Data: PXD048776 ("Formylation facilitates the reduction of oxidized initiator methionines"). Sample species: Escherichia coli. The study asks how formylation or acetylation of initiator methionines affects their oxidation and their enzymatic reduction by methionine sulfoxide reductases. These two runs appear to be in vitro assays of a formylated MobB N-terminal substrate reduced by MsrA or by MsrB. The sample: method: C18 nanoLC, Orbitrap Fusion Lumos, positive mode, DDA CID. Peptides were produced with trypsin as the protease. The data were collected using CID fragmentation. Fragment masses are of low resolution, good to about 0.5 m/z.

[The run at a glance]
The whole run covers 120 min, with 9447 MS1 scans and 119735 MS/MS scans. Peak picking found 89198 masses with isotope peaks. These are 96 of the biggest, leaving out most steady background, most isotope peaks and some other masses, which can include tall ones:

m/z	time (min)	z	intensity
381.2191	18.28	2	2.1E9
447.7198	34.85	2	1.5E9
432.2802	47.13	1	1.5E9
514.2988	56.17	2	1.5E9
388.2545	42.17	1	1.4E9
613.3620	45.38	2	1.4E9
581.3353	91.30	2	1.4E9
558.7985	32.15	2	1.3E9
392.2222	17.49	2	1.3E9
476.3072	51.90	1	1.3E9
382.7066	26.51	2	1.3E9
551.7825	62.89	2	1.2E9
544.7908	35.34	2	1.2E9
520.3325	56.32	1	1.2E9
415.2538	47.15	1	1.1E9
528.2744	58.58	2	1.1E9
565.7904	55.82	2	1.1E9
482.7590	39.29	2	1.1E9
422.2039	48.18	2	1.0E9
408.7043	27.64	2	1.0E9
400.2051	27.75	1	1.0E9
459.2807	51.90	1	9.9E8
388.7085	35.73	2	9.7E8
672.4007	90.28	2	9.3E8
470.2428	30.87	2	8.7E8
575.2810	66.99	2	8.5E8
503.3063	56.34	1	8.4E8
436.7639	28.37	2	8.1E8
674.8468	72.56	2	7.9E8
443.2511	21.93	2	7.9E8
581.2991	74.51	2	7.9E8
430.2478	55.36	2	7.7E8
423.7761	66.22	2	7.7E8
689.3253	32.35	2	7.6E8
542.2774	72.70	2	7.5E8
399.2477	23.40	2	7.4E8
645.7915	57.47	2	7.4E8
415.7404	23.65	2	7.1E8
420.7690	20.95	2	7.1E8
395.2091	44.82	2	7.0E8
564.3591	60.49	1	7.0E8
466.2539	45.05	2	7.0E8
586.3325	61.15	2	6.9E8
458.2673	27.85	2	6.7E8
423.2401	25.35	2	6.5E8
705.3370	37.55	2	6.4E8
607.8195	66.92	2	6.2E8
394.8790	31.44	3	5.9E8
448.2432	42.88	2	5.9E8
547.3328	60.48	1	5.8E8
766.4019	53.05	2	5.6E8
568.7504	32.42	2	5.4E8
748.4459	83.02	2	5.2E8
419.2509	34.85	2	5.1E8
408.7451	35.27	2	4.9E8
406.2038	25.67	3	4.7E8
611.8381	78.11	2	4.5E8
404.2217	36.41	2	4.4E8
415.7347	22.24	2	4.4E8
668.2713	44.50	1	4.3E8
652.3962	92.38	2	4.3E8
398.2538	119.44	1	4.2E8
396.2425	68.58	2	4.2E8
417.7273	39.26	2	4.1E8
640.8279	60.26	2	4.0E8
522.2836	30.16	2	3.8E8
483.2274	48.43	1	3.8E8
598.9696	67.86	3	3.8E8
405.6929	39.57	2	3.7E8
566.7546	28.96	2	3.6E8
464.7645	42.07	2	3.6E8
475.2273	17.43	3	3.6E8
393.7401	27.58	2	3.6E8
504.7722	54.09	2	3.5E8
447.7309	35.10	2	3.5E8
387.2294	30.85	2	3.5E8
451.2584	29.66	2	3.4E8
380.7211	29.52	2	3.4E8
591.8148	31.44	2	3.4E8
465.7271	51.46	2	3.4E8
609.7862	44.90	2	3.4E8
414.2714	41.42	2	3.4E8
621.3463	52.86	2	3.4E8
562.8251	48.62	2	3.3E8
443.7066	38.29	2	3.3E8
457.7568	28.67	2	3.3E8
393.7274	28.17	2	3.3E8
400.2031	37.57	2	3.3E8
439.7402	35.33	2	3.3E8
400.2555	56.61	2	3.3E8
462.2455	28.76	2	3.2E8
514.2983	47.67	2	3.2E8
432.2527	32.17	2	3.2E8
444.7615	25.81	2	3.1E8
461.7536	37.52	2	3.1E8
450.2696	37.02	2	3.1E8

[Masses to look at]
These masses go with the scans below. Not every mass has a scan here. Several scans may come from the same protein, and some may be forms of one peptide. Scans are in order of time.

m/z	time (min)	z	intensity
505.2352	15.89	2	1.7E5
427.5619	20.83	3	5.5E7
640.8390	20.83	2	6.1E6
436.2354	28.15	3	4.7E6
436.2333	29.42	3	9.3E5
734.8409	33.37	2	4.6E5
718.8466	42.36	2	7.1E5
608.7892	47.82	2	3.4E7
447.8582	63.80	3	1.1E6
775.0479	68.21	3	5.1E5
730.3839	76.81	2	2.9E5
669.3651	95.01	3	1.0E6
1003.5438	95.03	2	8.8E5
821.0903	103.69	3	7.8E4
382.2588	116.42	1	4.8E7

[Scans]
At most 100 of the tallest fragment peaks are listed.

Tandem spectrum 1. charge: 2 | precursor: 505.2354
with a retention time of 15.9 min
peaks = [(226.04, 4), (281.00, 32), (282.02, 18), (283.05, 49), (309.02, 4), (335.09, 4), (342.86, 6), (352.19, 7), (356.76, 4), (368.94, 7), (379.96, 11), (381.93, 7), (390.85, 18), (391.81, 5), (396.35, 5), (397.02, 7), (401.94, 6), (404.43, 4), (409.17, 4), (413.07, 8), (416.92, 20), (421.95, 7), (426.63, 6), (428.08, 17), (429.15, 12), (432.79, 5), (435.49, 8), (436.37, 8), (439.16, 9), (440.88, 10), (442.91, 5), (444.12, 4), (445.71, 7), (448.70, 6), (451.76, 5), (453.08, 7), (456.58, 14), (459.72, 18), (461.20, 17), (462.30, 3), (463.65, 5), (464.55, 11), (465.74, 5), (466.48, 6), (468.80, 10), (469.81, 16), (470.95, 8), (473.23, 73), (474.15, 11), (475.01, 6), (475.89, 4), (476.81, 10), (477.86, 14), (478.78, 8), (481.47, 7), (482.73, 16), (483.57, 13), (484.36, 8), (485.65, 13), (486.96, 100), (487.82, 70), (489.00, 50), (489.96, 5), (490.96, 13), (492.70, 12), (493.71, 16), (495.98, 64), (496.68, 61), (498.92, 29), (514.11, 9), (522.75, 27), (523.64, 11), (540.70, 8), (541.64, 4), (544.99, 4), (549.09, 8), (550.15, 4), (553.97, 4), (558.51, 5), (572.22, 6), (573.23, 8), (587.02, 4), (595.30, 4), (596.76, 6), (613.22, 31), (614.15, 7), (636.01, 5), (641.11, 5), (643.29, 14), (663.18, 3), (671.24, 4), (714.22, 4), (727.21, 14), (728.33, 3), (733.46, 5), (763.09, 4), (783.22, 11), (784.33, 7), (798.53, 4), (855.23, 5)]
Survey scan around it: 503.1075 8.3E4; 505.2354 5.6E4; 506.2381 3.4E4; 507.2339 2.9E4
Suggested sequence: GPGANPM(+15.99)HGR
Reliability: highly likely
Fragment annotation: y_5 at 613.22; y_6 at 727.21; y_8 at 855.23; y_9++ at 476.81; b_4 at 283.05; b_5 at 397.02; b_7 at 641.11; precursor-H2O++ at 495.98; y_5 M+1 at 614.15; y_6 M+1 at 728.33

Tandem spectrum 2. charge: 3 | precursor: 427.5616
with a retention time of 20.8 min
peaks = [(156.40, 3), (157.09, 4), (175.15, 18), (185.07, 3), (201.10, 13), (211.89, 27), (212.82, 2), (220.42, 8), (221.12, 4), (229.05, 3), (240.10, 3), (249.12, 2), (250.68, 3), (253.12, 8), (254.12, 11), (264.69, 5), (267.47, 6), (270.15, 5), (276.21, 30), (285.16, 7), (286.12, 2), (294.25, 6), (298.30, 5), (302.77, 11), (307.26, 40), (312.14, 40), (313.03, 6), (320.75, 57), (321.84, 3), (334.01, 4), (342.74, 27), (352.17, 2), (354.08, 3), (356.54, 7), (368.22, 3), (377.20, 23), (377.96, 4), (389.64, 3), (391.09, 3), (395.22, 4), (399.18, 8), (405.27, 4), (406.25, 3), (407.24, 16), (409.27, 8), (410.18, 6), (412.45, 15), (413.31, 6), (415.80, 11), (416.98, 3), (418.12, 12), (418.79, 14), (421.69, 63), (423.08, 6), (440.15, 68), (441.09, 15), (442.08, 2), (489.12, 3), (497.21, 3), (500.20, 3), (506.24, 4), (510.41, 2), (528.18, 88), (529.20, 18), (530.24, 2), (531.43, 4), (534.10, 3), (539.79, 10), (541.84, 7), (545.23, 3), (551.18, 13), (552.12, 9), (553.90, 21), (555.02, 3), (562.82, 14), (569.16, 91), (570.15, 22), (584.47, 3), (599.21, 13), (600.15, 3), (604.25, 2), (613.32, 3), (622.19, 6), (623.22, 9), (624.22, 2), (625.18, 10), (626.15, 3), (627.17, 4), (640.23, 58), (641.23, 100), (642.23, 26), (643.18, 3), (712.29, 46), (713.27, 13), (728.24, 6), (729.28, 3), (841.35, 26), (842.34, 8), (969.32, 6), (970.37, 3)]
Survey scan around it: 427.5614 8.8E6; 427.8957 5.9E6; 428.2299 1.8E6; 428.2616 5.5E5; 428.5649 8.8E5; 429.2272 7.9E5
Suggested sequence: LREEIAEQHR
Reliability: almost certain
Fragment annotation: y_1 at 175.15; y_2 at 312.14; y_3 at 440.15; y_4 at 569.16; y_5 at 640.23; y_5++ at 320.75; y_6++ at 377.20; y_8++ at 506.24; b_2 at 270.15; b_3 at 399.18; b_4 at 528.18; b_5 at 641.23; b_6 at 712.29; b_7 at 841.35; b_8 at 969.32; b_9++ at 553.90; y_3-NH3 at 423.08; y_4-H2O at 551.18; b_2-NH3 at 253.12; b_5-H2O or y_5-NH3 at 623.22; y_3 M+1 at 441.09; b_4 M+1 at 529.20; y_4 M+1 at 570.15; b_5 M+1 at 642.23; b_6 M+1 at 713.27; b_7 M+1 at 842.34; b_8 M+1 at 970.37

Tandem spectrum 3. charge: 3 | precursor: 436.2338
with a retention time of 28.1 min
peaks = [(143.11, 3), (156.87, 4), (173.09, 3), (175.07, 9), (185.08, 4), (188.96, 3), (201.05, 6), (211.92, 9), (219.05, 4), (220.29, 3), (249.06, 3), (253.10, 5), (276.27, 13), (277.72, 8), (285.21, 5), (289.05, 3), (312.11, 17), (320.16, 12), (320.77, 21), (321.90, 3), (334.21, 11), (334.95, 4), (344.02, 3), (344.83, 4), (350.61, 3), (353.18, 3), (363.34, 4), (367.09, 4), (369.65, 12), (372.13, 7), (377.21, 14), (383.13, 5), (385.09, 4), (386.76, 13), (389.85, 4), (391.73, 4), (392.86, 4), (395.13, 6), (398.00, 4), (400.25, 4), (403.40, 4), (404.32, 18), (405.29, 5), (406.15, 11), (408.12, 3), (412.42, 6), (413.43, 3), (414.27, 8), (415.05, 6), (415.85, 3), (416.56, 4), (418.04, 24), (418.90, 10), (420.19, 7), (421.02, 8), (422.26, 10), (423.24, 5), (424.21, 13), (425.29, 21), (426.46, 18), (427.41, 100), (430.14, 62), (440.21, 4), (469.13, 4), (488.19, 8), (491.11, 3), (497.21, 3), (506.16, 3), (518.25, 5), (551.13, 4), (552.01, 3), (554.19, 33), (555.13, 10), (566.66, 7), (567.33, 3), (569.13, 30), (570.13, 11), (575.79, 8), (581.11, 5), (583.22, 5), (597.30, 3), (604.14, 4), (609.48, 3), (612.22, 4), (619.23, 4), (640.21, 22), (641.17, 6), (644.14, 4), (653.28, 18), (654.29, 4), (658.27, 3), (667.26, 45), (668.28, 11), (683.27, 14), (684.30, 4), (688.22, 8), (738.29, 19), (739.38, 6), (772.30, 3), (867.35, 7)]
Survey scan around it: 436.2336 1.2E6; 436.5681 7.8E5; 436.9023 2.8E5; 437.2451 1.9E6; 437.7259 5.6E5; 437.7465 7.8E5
Compared with scan 2, this peptide measures about 26.02 Da heavier. The peaks in common include scan 2's y_1, y_2, y_3, y_4, y_5, y_5++, y_6++ and y_8++. Shifted by that mass: scan 2's b_4 to 554.19, b_5 to 667.26, b_6 to 738.29, b_7 to 867.35.
Suggested sequence: (+26.02)-LREEIAEQHR
Reliability: about even
Fragment annotation: y_1 at 175.07; y_2 at 312.11; y_3 at 440.21; y_4 at 569.13; y_5 at 640.21; y_5++ at 320.77; y_6++ at 377.21; y_8++ at 506.16; b_4 at 554.19; b_4++ at 277.72; b_5 at 667.26; b_5++ at 334.21; b_6 at 738.29; b_6++ at 369.65; b_7 at 867.35; y_4-H2O at 551.13; b_7-H2O++ or b_3 at 425.29; precursor-H2O+++ at 430.14; b_4 M+1 at 555.13; y_4 M+1 at 570.13; y_5 M+1 at 641.17; b_5 M+1 at 668.28; b_6 M+1 at 739.38

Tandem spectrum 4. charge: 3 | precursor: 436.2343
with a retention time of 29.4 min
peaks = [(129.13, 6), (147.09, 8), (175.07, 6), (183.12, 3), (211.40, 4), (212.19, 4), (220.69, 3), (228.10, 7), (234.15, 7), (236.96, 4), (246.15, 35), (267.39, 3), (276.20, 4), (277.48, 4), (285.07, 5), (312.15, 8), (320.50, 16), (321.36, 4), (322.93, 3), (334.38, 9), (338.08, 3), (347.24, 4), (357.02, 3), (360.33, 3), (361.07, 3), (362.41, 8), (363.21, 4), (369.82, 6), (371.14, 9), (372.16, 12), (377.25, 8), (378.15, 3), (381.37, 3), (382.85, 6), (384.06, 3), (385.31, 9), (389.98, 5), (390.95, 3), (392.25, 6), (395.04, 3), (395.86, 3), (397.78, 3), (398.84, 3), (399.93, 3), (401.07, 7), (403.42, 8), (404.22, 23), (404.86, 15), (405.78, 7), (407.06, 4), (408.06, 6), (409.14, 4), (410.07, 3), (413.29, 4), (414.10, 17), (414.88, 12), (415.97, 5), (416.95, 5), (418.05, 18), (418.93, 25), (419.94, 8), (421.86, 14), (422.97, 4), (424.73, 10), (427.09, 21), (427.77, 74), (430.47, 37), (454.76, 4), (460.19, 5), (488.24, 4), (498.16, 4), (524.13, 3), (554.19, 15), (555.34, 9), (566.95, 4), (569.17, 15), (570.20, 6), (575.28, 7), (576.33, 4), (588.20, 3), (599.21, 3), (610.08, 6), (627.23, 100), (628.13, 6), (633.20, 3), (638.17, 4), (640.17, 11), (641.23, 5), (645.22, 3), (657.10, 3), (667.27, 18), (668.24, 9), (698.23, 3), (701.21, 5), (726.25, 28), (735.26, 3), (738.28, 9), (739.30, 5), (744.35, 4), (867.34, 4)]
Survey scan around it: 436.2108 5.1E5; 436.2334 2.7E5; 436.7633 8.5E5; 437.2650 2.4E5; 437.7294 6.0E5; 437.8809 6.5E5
Suggested sequence: unknown

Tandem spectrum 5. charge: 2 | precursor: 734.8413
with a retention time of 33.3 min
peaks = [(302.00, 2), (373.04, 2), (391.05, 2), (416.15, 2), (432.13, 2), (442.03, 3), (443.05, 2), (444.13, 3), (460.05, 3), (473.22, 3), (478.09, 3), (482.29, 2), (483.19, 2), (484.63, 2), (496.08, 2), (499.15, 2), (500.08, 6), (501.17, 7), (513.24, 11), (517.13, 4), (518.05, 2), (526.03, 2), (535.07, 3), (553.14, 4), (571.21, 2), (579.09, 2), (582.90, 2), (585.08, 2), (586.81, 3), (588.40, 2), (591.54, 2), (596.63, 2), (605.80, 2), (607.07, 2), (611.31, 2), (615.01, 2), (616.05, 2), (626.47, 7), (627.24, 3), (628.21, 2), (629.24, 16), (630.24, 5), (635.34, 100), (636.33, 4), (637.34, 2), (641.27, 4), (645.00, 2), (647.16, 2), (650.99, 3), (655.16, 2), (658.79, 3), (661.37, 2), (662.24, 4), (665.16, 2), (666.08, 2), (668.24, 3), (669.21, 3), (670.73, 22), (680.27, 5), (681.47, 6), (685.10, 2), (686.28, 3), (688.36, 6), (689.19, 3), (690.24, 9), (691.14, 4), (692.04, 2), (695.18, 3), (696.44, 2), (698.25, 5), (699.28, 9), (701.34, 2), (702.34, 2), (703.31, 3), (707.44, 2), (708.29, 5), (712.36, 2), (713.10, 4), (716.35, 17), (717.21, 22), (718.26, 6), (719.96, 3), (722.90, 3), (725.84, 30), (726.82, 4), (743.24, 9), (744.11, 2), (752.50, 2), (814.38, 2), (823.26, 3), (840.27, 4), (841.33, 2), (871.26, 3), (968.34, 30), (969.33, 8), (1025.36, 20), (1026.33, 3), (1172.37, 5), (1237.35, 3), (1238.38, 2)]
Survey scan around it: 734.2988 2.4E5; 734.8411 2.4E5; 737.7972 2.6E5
Suggested sequence: AGAPFGPGANP(+15.99)M(+15.99)HGR
Reliability: about even
Next best: AGAPFGPGANPM(+15.99)H(+15.99)GR (less likely)
Fragment annotation, taking the likeliest candidate: y_5 at 629.24; y_6 at 743.24; y_7 at 814.38; y_8 at 871.26; y_9 at 968.34; y_10 at 1025.36; y_10++ at 513.24; y_11 at 1172.37; y_12++ at 635.34; y_13++ at 670.73; y_14++ at 699.28; b_5 at 444.13; b_6 at 501.17; b_10 at 840.27; y_4-NH3 at 499.15; b_9-H2O at 708.29; b_10-NH3 at 823.26; a_5 at 416.15; a_6 at 473.22; a_9 at 698.25; precursor-H2O++ at 725.84; y_5 M+1 at 630.24; y_6 M+1 at 744.11; b_10 M+1 at 841.33; y_9 M+1 at 969.33; y_10 M+1 at 1026.33

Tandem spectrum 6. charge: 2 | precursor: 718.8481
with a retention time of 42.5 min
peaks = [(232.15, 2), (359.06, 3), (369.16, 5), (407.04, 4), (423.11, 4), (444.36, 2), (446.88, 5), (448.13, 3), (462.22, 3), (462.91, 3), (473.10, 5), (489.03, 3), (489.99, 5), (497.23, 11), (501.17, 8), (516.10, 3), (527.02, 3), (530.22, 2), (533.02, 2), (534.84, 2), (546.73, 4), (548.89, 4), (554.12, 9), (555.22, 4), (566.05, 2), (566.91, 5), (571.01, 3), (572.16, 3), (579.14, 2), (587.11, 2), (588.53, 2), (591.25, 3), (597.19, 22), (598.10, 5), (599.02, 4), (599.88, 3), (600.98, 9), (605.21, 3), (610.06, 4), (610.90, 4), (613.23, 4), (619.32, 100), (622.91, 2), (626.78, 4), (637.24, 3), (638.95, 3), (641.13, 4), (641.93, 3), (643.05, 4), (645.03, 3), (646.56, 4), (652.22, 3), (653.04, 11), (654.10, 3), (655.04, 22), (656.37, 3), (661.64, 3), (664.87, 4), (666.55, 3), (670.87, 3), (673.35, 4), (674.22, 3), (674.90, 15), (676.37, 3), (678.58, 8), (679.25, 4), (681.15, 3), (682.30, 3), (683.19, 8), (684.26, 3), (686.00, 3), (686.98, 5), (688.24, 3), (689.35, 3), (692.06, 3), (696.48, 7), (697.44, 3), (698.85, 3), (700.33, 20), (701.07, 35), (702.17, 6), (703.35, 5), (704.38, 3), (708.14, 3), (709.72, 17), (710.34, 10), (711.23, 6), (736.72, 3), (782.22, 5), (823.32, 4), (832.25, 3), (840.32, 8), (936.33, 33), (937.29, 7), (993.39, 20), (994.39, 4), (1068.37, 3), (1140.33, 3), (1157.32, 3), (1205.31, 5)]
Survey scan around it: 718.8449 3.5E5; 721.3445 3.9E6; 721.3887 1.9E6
Suggested sequence: AGAPFGPGANPMHGR
Reliability: almost certain
Fragment annotation: y_2 at 232.15; y_3 at 369.16; y_5 at 597.19; y_6 at 711.23; y_7 at 782.22; y_9 at 936.33; y_10 at 993.39; y_10++ at 497.23; y_12++ at 619.32; b_6 at 501.17; b_10 at 840.32; b_12 at 1068.37; y_5-H2O at 579.14; b_8-H2O at 637.24; b_10-NH3 at 823.32; a_6 at 473.10; y_13++ or b_8 at 655.04; precursor-H2O++ at 709.72; y_10 M+1 at 994.39

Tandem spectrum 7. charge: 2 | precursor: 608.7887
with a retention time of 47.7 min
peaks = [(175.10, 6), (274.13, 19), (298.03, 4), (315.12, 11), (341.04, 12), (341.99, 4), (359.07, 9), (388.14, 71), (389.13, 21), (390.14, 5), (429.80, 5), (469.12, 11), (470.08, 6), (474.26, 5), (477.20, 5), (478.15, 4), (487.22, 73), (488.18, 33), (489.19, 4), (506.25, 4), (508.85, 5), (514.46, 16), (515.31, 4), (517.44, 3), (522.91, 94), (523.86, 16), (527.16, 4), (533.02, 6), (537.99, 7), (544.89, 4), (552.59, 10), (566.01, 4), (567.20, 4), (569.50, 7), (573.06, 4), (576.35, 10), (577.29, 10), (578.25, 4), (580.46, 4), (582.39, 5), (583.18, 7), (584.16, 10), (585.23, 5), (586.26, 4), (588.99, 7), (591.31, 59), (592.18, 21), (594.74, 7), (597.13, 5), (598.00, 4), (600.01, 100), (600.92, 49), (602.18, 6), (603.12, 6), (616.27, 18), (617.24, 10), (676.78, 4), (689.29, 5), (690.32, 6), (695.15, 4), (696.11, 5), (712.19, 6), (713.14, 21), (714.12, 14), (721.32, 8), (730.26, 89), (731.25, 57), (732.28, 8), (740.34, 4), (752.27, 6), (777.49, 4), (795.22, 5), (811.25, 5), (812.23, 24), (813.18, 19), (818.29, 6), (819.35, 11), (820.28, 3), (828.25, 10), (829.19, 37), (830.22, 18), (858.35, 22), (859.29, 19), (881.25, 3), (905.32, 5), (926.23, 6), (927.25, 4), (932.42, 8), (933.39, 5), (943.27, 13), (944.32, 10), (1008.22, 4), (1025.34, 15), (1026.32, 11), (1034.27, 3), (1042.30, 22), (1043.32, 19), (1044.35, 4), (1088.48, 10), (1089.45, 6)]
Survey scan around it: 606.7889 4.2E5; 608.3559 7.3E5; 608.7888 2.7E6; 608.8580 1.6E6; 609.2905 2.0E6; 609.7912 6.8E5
Suggested sequence: GDWQNEVNVR
Reliability: almost certain
Fragment annotation: y_1 at 175.10; y_2 at 274.13; y_3 at 388.14; y_4 at 487.22; y_5 at 616.27; y_6 at 730.26; y_7 at 858.35; y_8++ at 522.91; b_3 at 359.07; b_7 at 829.19; b_8 at 943.27; b_9 at 1042.30; b_3-H2O at 341.04; b_4-H2O at 469.12; b_5-H2O at 583.18; b_5-NH3 at 584.16; b_6-H2O at 712.19; b_6-NH3 at 713.14; b_7-H2O at 811.25; b_7-NH3 at 812.23; b_8-NH3 at 926.23; b_9-NH3 at 1025.34; precursor-H2O++ at 600.01; y_3 M+1 at 389.13; y_4 M+1 at 488.18; b_7 M+1 at 830.22; b_8-NH3 M+1 at 927.25; b_8 M+1 at 944.32; b_9-NH3 M+1 at 1026.32

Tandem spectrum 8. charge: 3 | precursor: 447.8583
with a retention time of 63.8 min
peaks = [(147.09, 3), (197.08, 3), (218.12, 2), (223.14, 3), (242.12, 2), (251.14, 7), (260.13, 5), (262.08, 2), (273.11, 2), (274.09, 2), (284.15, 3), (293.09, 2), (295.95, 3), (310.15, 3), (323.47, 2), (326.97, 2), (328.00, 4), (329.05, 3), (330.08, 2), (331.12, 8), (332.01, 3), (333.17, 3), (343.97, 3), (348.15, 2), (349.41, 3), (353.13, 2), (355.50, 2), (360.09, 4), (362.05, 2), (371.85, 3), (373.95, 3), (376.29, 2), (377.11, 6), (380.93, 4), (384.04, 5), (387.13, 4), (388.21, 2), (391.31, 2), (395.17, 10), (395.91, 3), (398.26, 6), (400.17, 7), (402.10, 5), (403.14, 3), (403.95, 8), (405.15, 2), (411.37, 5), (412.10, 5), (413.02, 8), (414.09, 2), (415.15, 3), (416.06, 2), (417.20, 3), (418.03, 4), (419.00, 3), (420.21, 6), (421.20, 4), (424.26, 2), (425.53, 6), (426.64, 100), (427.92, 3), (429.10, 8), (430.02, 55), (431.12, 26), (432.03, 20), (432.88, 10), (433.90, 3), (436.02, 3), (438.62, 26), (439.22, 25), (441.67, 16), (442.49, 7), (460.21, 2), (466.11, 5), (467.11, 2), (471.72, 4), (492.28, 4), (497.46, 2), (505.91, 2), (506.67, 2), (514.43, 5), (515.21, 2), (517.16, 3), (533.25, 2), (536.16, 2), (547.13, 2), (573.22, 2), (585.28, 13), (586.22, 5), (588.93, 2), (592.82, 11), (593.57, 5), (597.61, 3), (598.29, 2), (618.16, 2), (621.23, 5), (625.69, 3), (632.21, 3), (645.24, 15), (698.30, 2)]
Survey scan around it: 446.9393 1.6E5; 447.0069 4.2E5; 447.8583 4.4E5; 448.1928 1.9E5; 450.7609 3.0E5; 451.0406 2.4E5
Suggested sequence: M(+15.99)DHFM(+31.99)DWLAK
Reliability: about even
Fragment annotation: y_1 at 147.09; y_2 at 218.12; y_3 at 331.12; b_3 at 400.17

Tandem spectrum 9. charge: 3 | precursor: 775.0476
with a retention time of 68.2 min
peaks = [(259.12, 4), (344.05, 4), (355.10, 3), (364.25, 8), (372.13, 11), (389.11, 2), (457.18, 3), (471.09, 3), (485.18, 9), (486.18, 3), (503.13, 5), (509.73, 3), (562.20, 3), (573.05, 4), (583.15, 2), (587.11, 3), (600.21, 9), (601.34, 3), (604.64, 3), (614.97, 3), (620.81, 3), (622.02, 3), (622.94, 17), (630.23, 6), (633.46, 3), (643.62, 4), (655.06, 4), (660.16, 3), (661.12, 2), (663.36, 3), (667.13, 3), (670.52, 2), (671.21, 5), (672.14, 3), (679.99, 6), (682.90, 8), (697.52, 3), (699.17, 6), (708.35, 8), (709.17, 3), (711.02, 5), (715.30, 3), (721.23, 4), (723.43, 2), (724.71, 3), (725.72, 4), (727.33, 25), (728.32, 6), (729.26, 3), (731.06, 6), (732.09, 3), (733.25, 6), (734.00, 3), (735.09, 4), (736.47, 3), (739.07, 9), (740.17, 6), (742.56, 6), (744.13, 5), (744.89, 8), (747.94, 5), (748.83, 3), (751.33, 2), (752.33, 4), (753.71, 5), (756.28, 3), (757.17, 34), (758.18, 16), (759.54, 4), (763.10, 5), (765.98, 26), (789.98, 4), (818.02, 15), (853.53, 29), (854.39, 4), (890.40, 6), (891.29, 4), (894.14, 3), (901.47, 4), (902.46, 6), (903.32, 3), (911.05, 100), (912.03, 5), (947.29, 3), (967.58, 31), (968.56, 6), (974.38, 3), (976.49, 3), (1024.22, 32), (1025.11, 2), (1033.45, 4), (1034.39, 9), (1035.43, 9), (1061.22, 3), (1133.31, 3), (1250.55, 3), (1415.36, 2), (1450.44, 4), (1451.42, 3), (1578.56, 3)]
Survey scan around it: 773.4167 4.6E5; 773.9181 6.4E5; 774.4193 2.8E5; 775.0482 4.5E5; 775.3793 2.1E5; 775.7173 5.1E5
Suggested sequence: EM(+15.99)LLDAM(+15.99)ENPEKYPQLTIR
Reliability: almost certain
Fragment annotation: y_3 at 389.11; y_6 at 727.33; y_6++ at 364.25; y_7 at 890.40; y_10++ at 622.94; y_11++ at 679.99; y_13++ at 818.02; y_14++ at 853.53; y_15++ at 911.05; y_16++ at 967.58; y_17++ at 1024.22; b_4 at 503.13; b_2-H2O at 259.12; b_5-H2O at 600.21; b_12-H2O++ at 708.35; b_3-H2O or y_3-NH3 at 372.13; b_4-H2O or y_4-NH3 at 485.18; b_5-H2O M+1 at 601.34; y_6 M+1 at 728.32; y_7 M+1 at 891.29

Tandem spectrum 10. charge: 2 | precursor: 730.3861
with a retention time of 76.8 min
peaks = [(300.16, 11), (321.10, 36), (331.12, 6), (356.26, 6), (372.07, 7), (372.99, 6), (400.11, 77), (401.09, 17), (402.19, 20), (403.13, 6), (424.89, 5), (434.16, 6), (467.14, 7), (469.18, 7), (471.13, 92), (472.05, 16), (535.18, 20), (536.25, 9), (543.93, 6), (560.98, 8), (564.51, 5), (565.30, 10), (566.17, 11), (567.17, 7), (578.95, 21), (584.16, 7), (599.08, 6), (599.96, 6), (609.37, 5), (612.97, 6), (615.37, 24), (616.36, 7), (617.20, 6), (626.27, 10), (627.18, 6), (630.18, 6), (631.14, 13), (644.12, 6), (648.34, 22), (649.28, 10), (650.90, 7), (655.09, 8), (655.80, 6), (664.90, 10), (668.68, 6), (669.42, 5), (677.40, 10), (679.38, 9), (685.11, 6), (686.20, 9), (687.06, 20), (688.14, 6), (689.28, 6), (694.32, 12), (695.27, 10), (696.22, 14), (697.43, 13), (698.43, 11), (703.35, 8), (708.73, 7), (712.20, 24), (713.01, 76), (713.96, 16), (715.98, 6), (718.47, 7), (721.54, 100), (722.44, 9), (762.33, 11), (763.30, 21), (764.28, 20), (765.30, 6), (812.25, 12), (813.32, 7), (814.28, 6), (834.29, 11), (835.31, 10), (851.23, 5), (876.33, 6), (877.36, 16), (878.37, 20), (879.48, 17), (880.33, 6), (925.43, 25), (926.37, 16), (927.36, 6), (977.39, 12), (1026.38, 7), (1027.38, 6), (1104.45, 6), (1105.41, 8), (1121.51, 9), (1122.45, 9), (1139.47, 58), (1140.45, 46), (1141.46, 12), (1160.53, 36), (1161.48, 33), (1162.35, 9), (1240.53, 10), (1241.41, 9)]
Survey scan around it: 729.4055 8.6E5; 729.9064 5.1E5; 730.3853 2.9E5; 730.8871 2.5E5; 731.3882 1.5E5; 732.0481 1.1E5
Suggested sequence: DAIPTQSVLTITSN
Reliability: almost certain
Fragment annotation: y_3 at 321.10; y_4 at 434.16; y_5 at 535.18; y_6 at 648.34; y_8 at 834.29; y_11 at 1160.53; b_3 at 300.16; b_6 at 626.27; b_8 at 812.25; b_9 at 925.43; b_10 at 1026.38; b_11 at 1139.47; b_12 at 1240.53; y_6-H2O at 630.18; b_7-NH3 at 696.22; b_11-H2O at 1121.51; b_11-NH3 at 1122.45; precursor-H2O++ at 721.54; y_5 M+1 at 536.25; y_6 M+1 at 649.28; b_8 M+1 at 813.32; b_9 M+1 at 926.37; b_10 M+1 at 1027.38; b_11 M+1 at 1140.45; y_11 M+1 at 1161.48; b_12 M+1 at 1241.41

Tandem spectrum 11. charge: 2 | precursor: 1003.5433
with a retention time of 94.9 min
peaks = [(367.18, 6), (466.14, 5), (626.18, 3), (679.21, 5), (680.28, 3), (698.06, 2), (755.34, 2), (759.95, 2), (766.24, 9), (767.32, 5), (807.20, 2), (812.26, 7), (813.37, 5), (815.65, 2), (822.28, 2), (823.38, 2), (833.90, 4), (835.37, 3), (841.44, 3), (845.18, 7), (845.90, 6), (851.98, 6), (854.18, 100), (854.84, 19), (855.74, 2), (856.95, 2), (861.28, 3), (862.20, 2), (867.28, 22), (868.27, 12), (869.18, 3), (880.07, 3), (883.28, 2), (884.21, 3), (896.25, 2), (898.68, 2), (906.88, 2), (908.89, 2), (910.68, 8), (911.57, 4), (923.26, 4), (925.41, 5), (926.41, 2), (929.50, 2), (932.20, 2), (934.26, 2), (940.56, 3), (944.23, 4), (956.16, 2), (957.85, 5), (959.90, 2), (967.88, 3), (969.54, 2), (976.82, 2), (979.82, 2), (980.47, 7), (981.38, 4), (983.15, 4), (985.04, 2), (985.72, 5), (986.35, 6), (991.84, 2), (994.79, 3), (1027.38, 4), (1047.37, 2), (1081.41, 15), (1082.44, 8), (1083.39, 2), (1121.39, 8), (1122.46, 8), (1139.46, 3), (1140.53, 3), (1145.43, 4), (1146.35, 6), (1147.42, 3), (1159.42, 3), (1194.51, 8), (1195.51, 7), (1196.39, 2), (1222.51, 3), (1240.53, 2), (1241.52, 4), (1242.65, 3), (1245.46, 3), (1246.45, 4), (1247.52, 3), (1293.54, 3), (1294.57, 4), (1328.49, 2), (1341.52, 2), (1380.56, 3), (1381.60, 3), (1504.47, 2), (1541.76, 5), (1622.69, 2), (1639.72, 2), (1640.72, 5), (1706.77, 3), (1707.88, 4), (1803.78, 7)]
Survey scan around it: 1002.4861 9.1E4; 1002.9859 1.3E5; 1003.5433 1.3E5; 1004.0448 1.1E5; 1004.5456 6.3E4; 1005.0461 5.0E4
Compared with scan 10, the neutral mass is about 546.31 Da heavier. Shared peaks include that scan's b_6, b_8, b_9, b_11 and b_12. Shifted by that mass: scan 10's y_3 to 867.28 (y_8 here), y_4 to 980.47 (y_9 here), y_5 to 1081.41 (y_10 here), y_6 to 1194.51 (y_11 here), y_8 to 1380.56 (y_13 here).
Suggested sequence: DAIPTQSVLTITSNVVYGK
Reliability: almost certain
Fragment annotation: y_3 at 367.18; y_4 at 466.14; y_6 at 679.21; y_7 at 766.24; y_8 at 867.28; y_9 at 980.47; y_10 at 1081.41; y_11 at 1194.51; y_12 at 1293.54; y_13 at 1380.56; y_16 at 1706.77; y_16++ at 854.18; b_6 at 626.18; b_8 at 812.26; b_9 at 925.41; b_11 at 1139.46; b_12 at 1240.53; b_16 at 1639.72; b_11-H2O at 1121.39; b_11-NH3 at 1122.46; b_12-H2O at 1222.51; b_16-NH3 at 1622.69; y_7 M+1 at 767.32; b_8 M+1 at 813.37; y_8 M+1 at 868.27; b_9 M+1 at 926.41; y_9 M+1 at 981.38; y_10 M+1 at 1082.44; y_11 M+1 at 1195.51

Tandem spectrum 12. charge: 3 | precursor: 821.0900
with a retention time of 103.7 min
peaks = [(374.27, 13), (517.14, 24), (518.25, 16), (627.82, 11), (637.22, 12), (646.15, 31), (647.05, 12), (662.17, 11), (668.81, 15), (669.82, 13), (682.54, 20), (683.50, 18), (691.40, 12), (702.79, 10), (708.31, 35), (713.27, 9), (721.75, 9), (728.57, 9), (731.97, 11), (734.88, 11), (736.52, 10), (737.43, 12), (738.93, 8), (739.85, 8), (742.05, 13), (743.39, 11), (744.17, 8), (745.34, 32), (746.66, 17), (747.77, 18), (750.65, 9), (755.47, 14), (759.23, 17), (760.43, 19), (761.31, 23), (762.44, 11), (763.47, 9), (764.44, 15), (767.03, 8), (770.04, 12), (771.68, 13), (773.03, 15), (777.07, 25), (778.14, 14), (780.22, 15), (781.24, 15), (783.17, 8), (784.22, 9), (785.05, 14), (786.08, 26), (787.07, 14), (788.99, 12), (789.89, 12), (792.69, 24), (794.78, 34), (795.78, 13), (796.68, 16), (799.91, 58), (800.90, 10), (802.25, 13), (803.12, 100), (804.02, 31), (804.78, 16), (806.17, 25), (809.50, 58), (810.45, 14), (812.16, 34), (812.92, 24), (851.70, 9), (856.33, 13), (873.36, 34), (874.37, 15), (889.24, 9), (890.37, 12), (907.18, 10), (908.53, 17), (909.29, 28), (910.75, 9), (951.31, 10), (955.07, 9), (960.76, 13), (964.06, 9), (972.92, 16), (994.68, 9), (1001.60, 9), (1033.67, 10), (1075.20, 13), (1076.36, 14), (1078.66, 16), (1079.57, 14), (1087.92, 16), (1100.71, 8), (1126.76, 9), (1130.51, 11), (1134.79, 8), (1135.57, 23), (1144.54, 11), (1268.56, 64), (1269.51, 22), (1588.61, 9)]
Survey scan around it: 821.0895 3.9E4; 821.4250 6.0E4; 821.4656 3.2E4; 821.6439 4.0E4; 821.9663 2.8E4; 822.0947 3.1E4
Suggested sequence: LAQFTSLQADLEN(+0.98)GVNLEQTIR
Reliability: highly likely
Fragment annotation: y_4 at 517.14; y_5 at 646.15; y_6 at 759.23; y_7 at 873.36; y_10 at 1144.54; y_11++ at 637.22; y_18++ at 1001.60; b_7 at 761.31; b_8 at 889.24; b_14++ at 745.34; b_15 at 1588.61; b_15++ at 794.78; b_17++ at 908.53; b_18++ at 972.92; y_7-NH3 at 856.33; y_19++ or b_10 at 1075.20; y_5 M+1 at 647.05; b_7 M+1 at 762.44; y_7 M+1 at 874.37

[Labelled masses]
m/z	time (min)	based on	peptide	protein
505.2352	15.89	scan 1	GPGANPM(+15.99)HGR	pflB
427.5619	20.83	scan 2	LREEIAEQHR	pflB
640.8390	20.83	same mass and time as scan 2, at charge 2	LREEIAEQHR	pflB
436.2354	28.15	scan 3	(+26.02)-LREEIAEQHR (uncertain)	pflB, if the peptide is right
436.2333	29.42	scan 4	unassigned	-
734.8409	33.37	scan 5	AGAPFGPGANP(+15.99)M(+15.99)HGR (only a guess)	pflB, if the peptide is right
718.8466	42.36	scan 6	AGAPFGPGANPMHGR	pflB
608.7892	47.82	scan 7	GDWQNEVNVR	pflB
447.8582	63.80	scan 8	M(+15.99)DHFM(+31.99)DWLAK (only a guess)	pflB, if the peptide is right
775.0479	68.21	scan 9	EM(+15.99)LLDAM(+15.99)ENPEKYPQLTIR	pflB
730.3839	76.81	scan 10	DAIPTQSVLTITSN	pflB
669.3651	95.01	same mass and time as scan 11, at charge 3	DAIPTQSVLTITSNVVYGK	pflB
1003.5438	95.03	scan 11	DAIPTQSVLTITSNVVYGK	pflB
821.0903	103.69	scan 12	LAQFTSLQADLEN(+0.98)GVNLEQTIR	pflB
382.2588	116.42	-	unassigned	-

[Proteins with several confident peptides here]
- Scans 1, 2, 6, 7, 9, 10, 11 and 12: 8 peptides of Formate acetyltransferase 1 (pflB, P09373). These scans cover residues 18-27, 198-229, 597-615, 626-640 and 714-732 of its 760 residues. Scans 3, 5 and 8 may belong here too.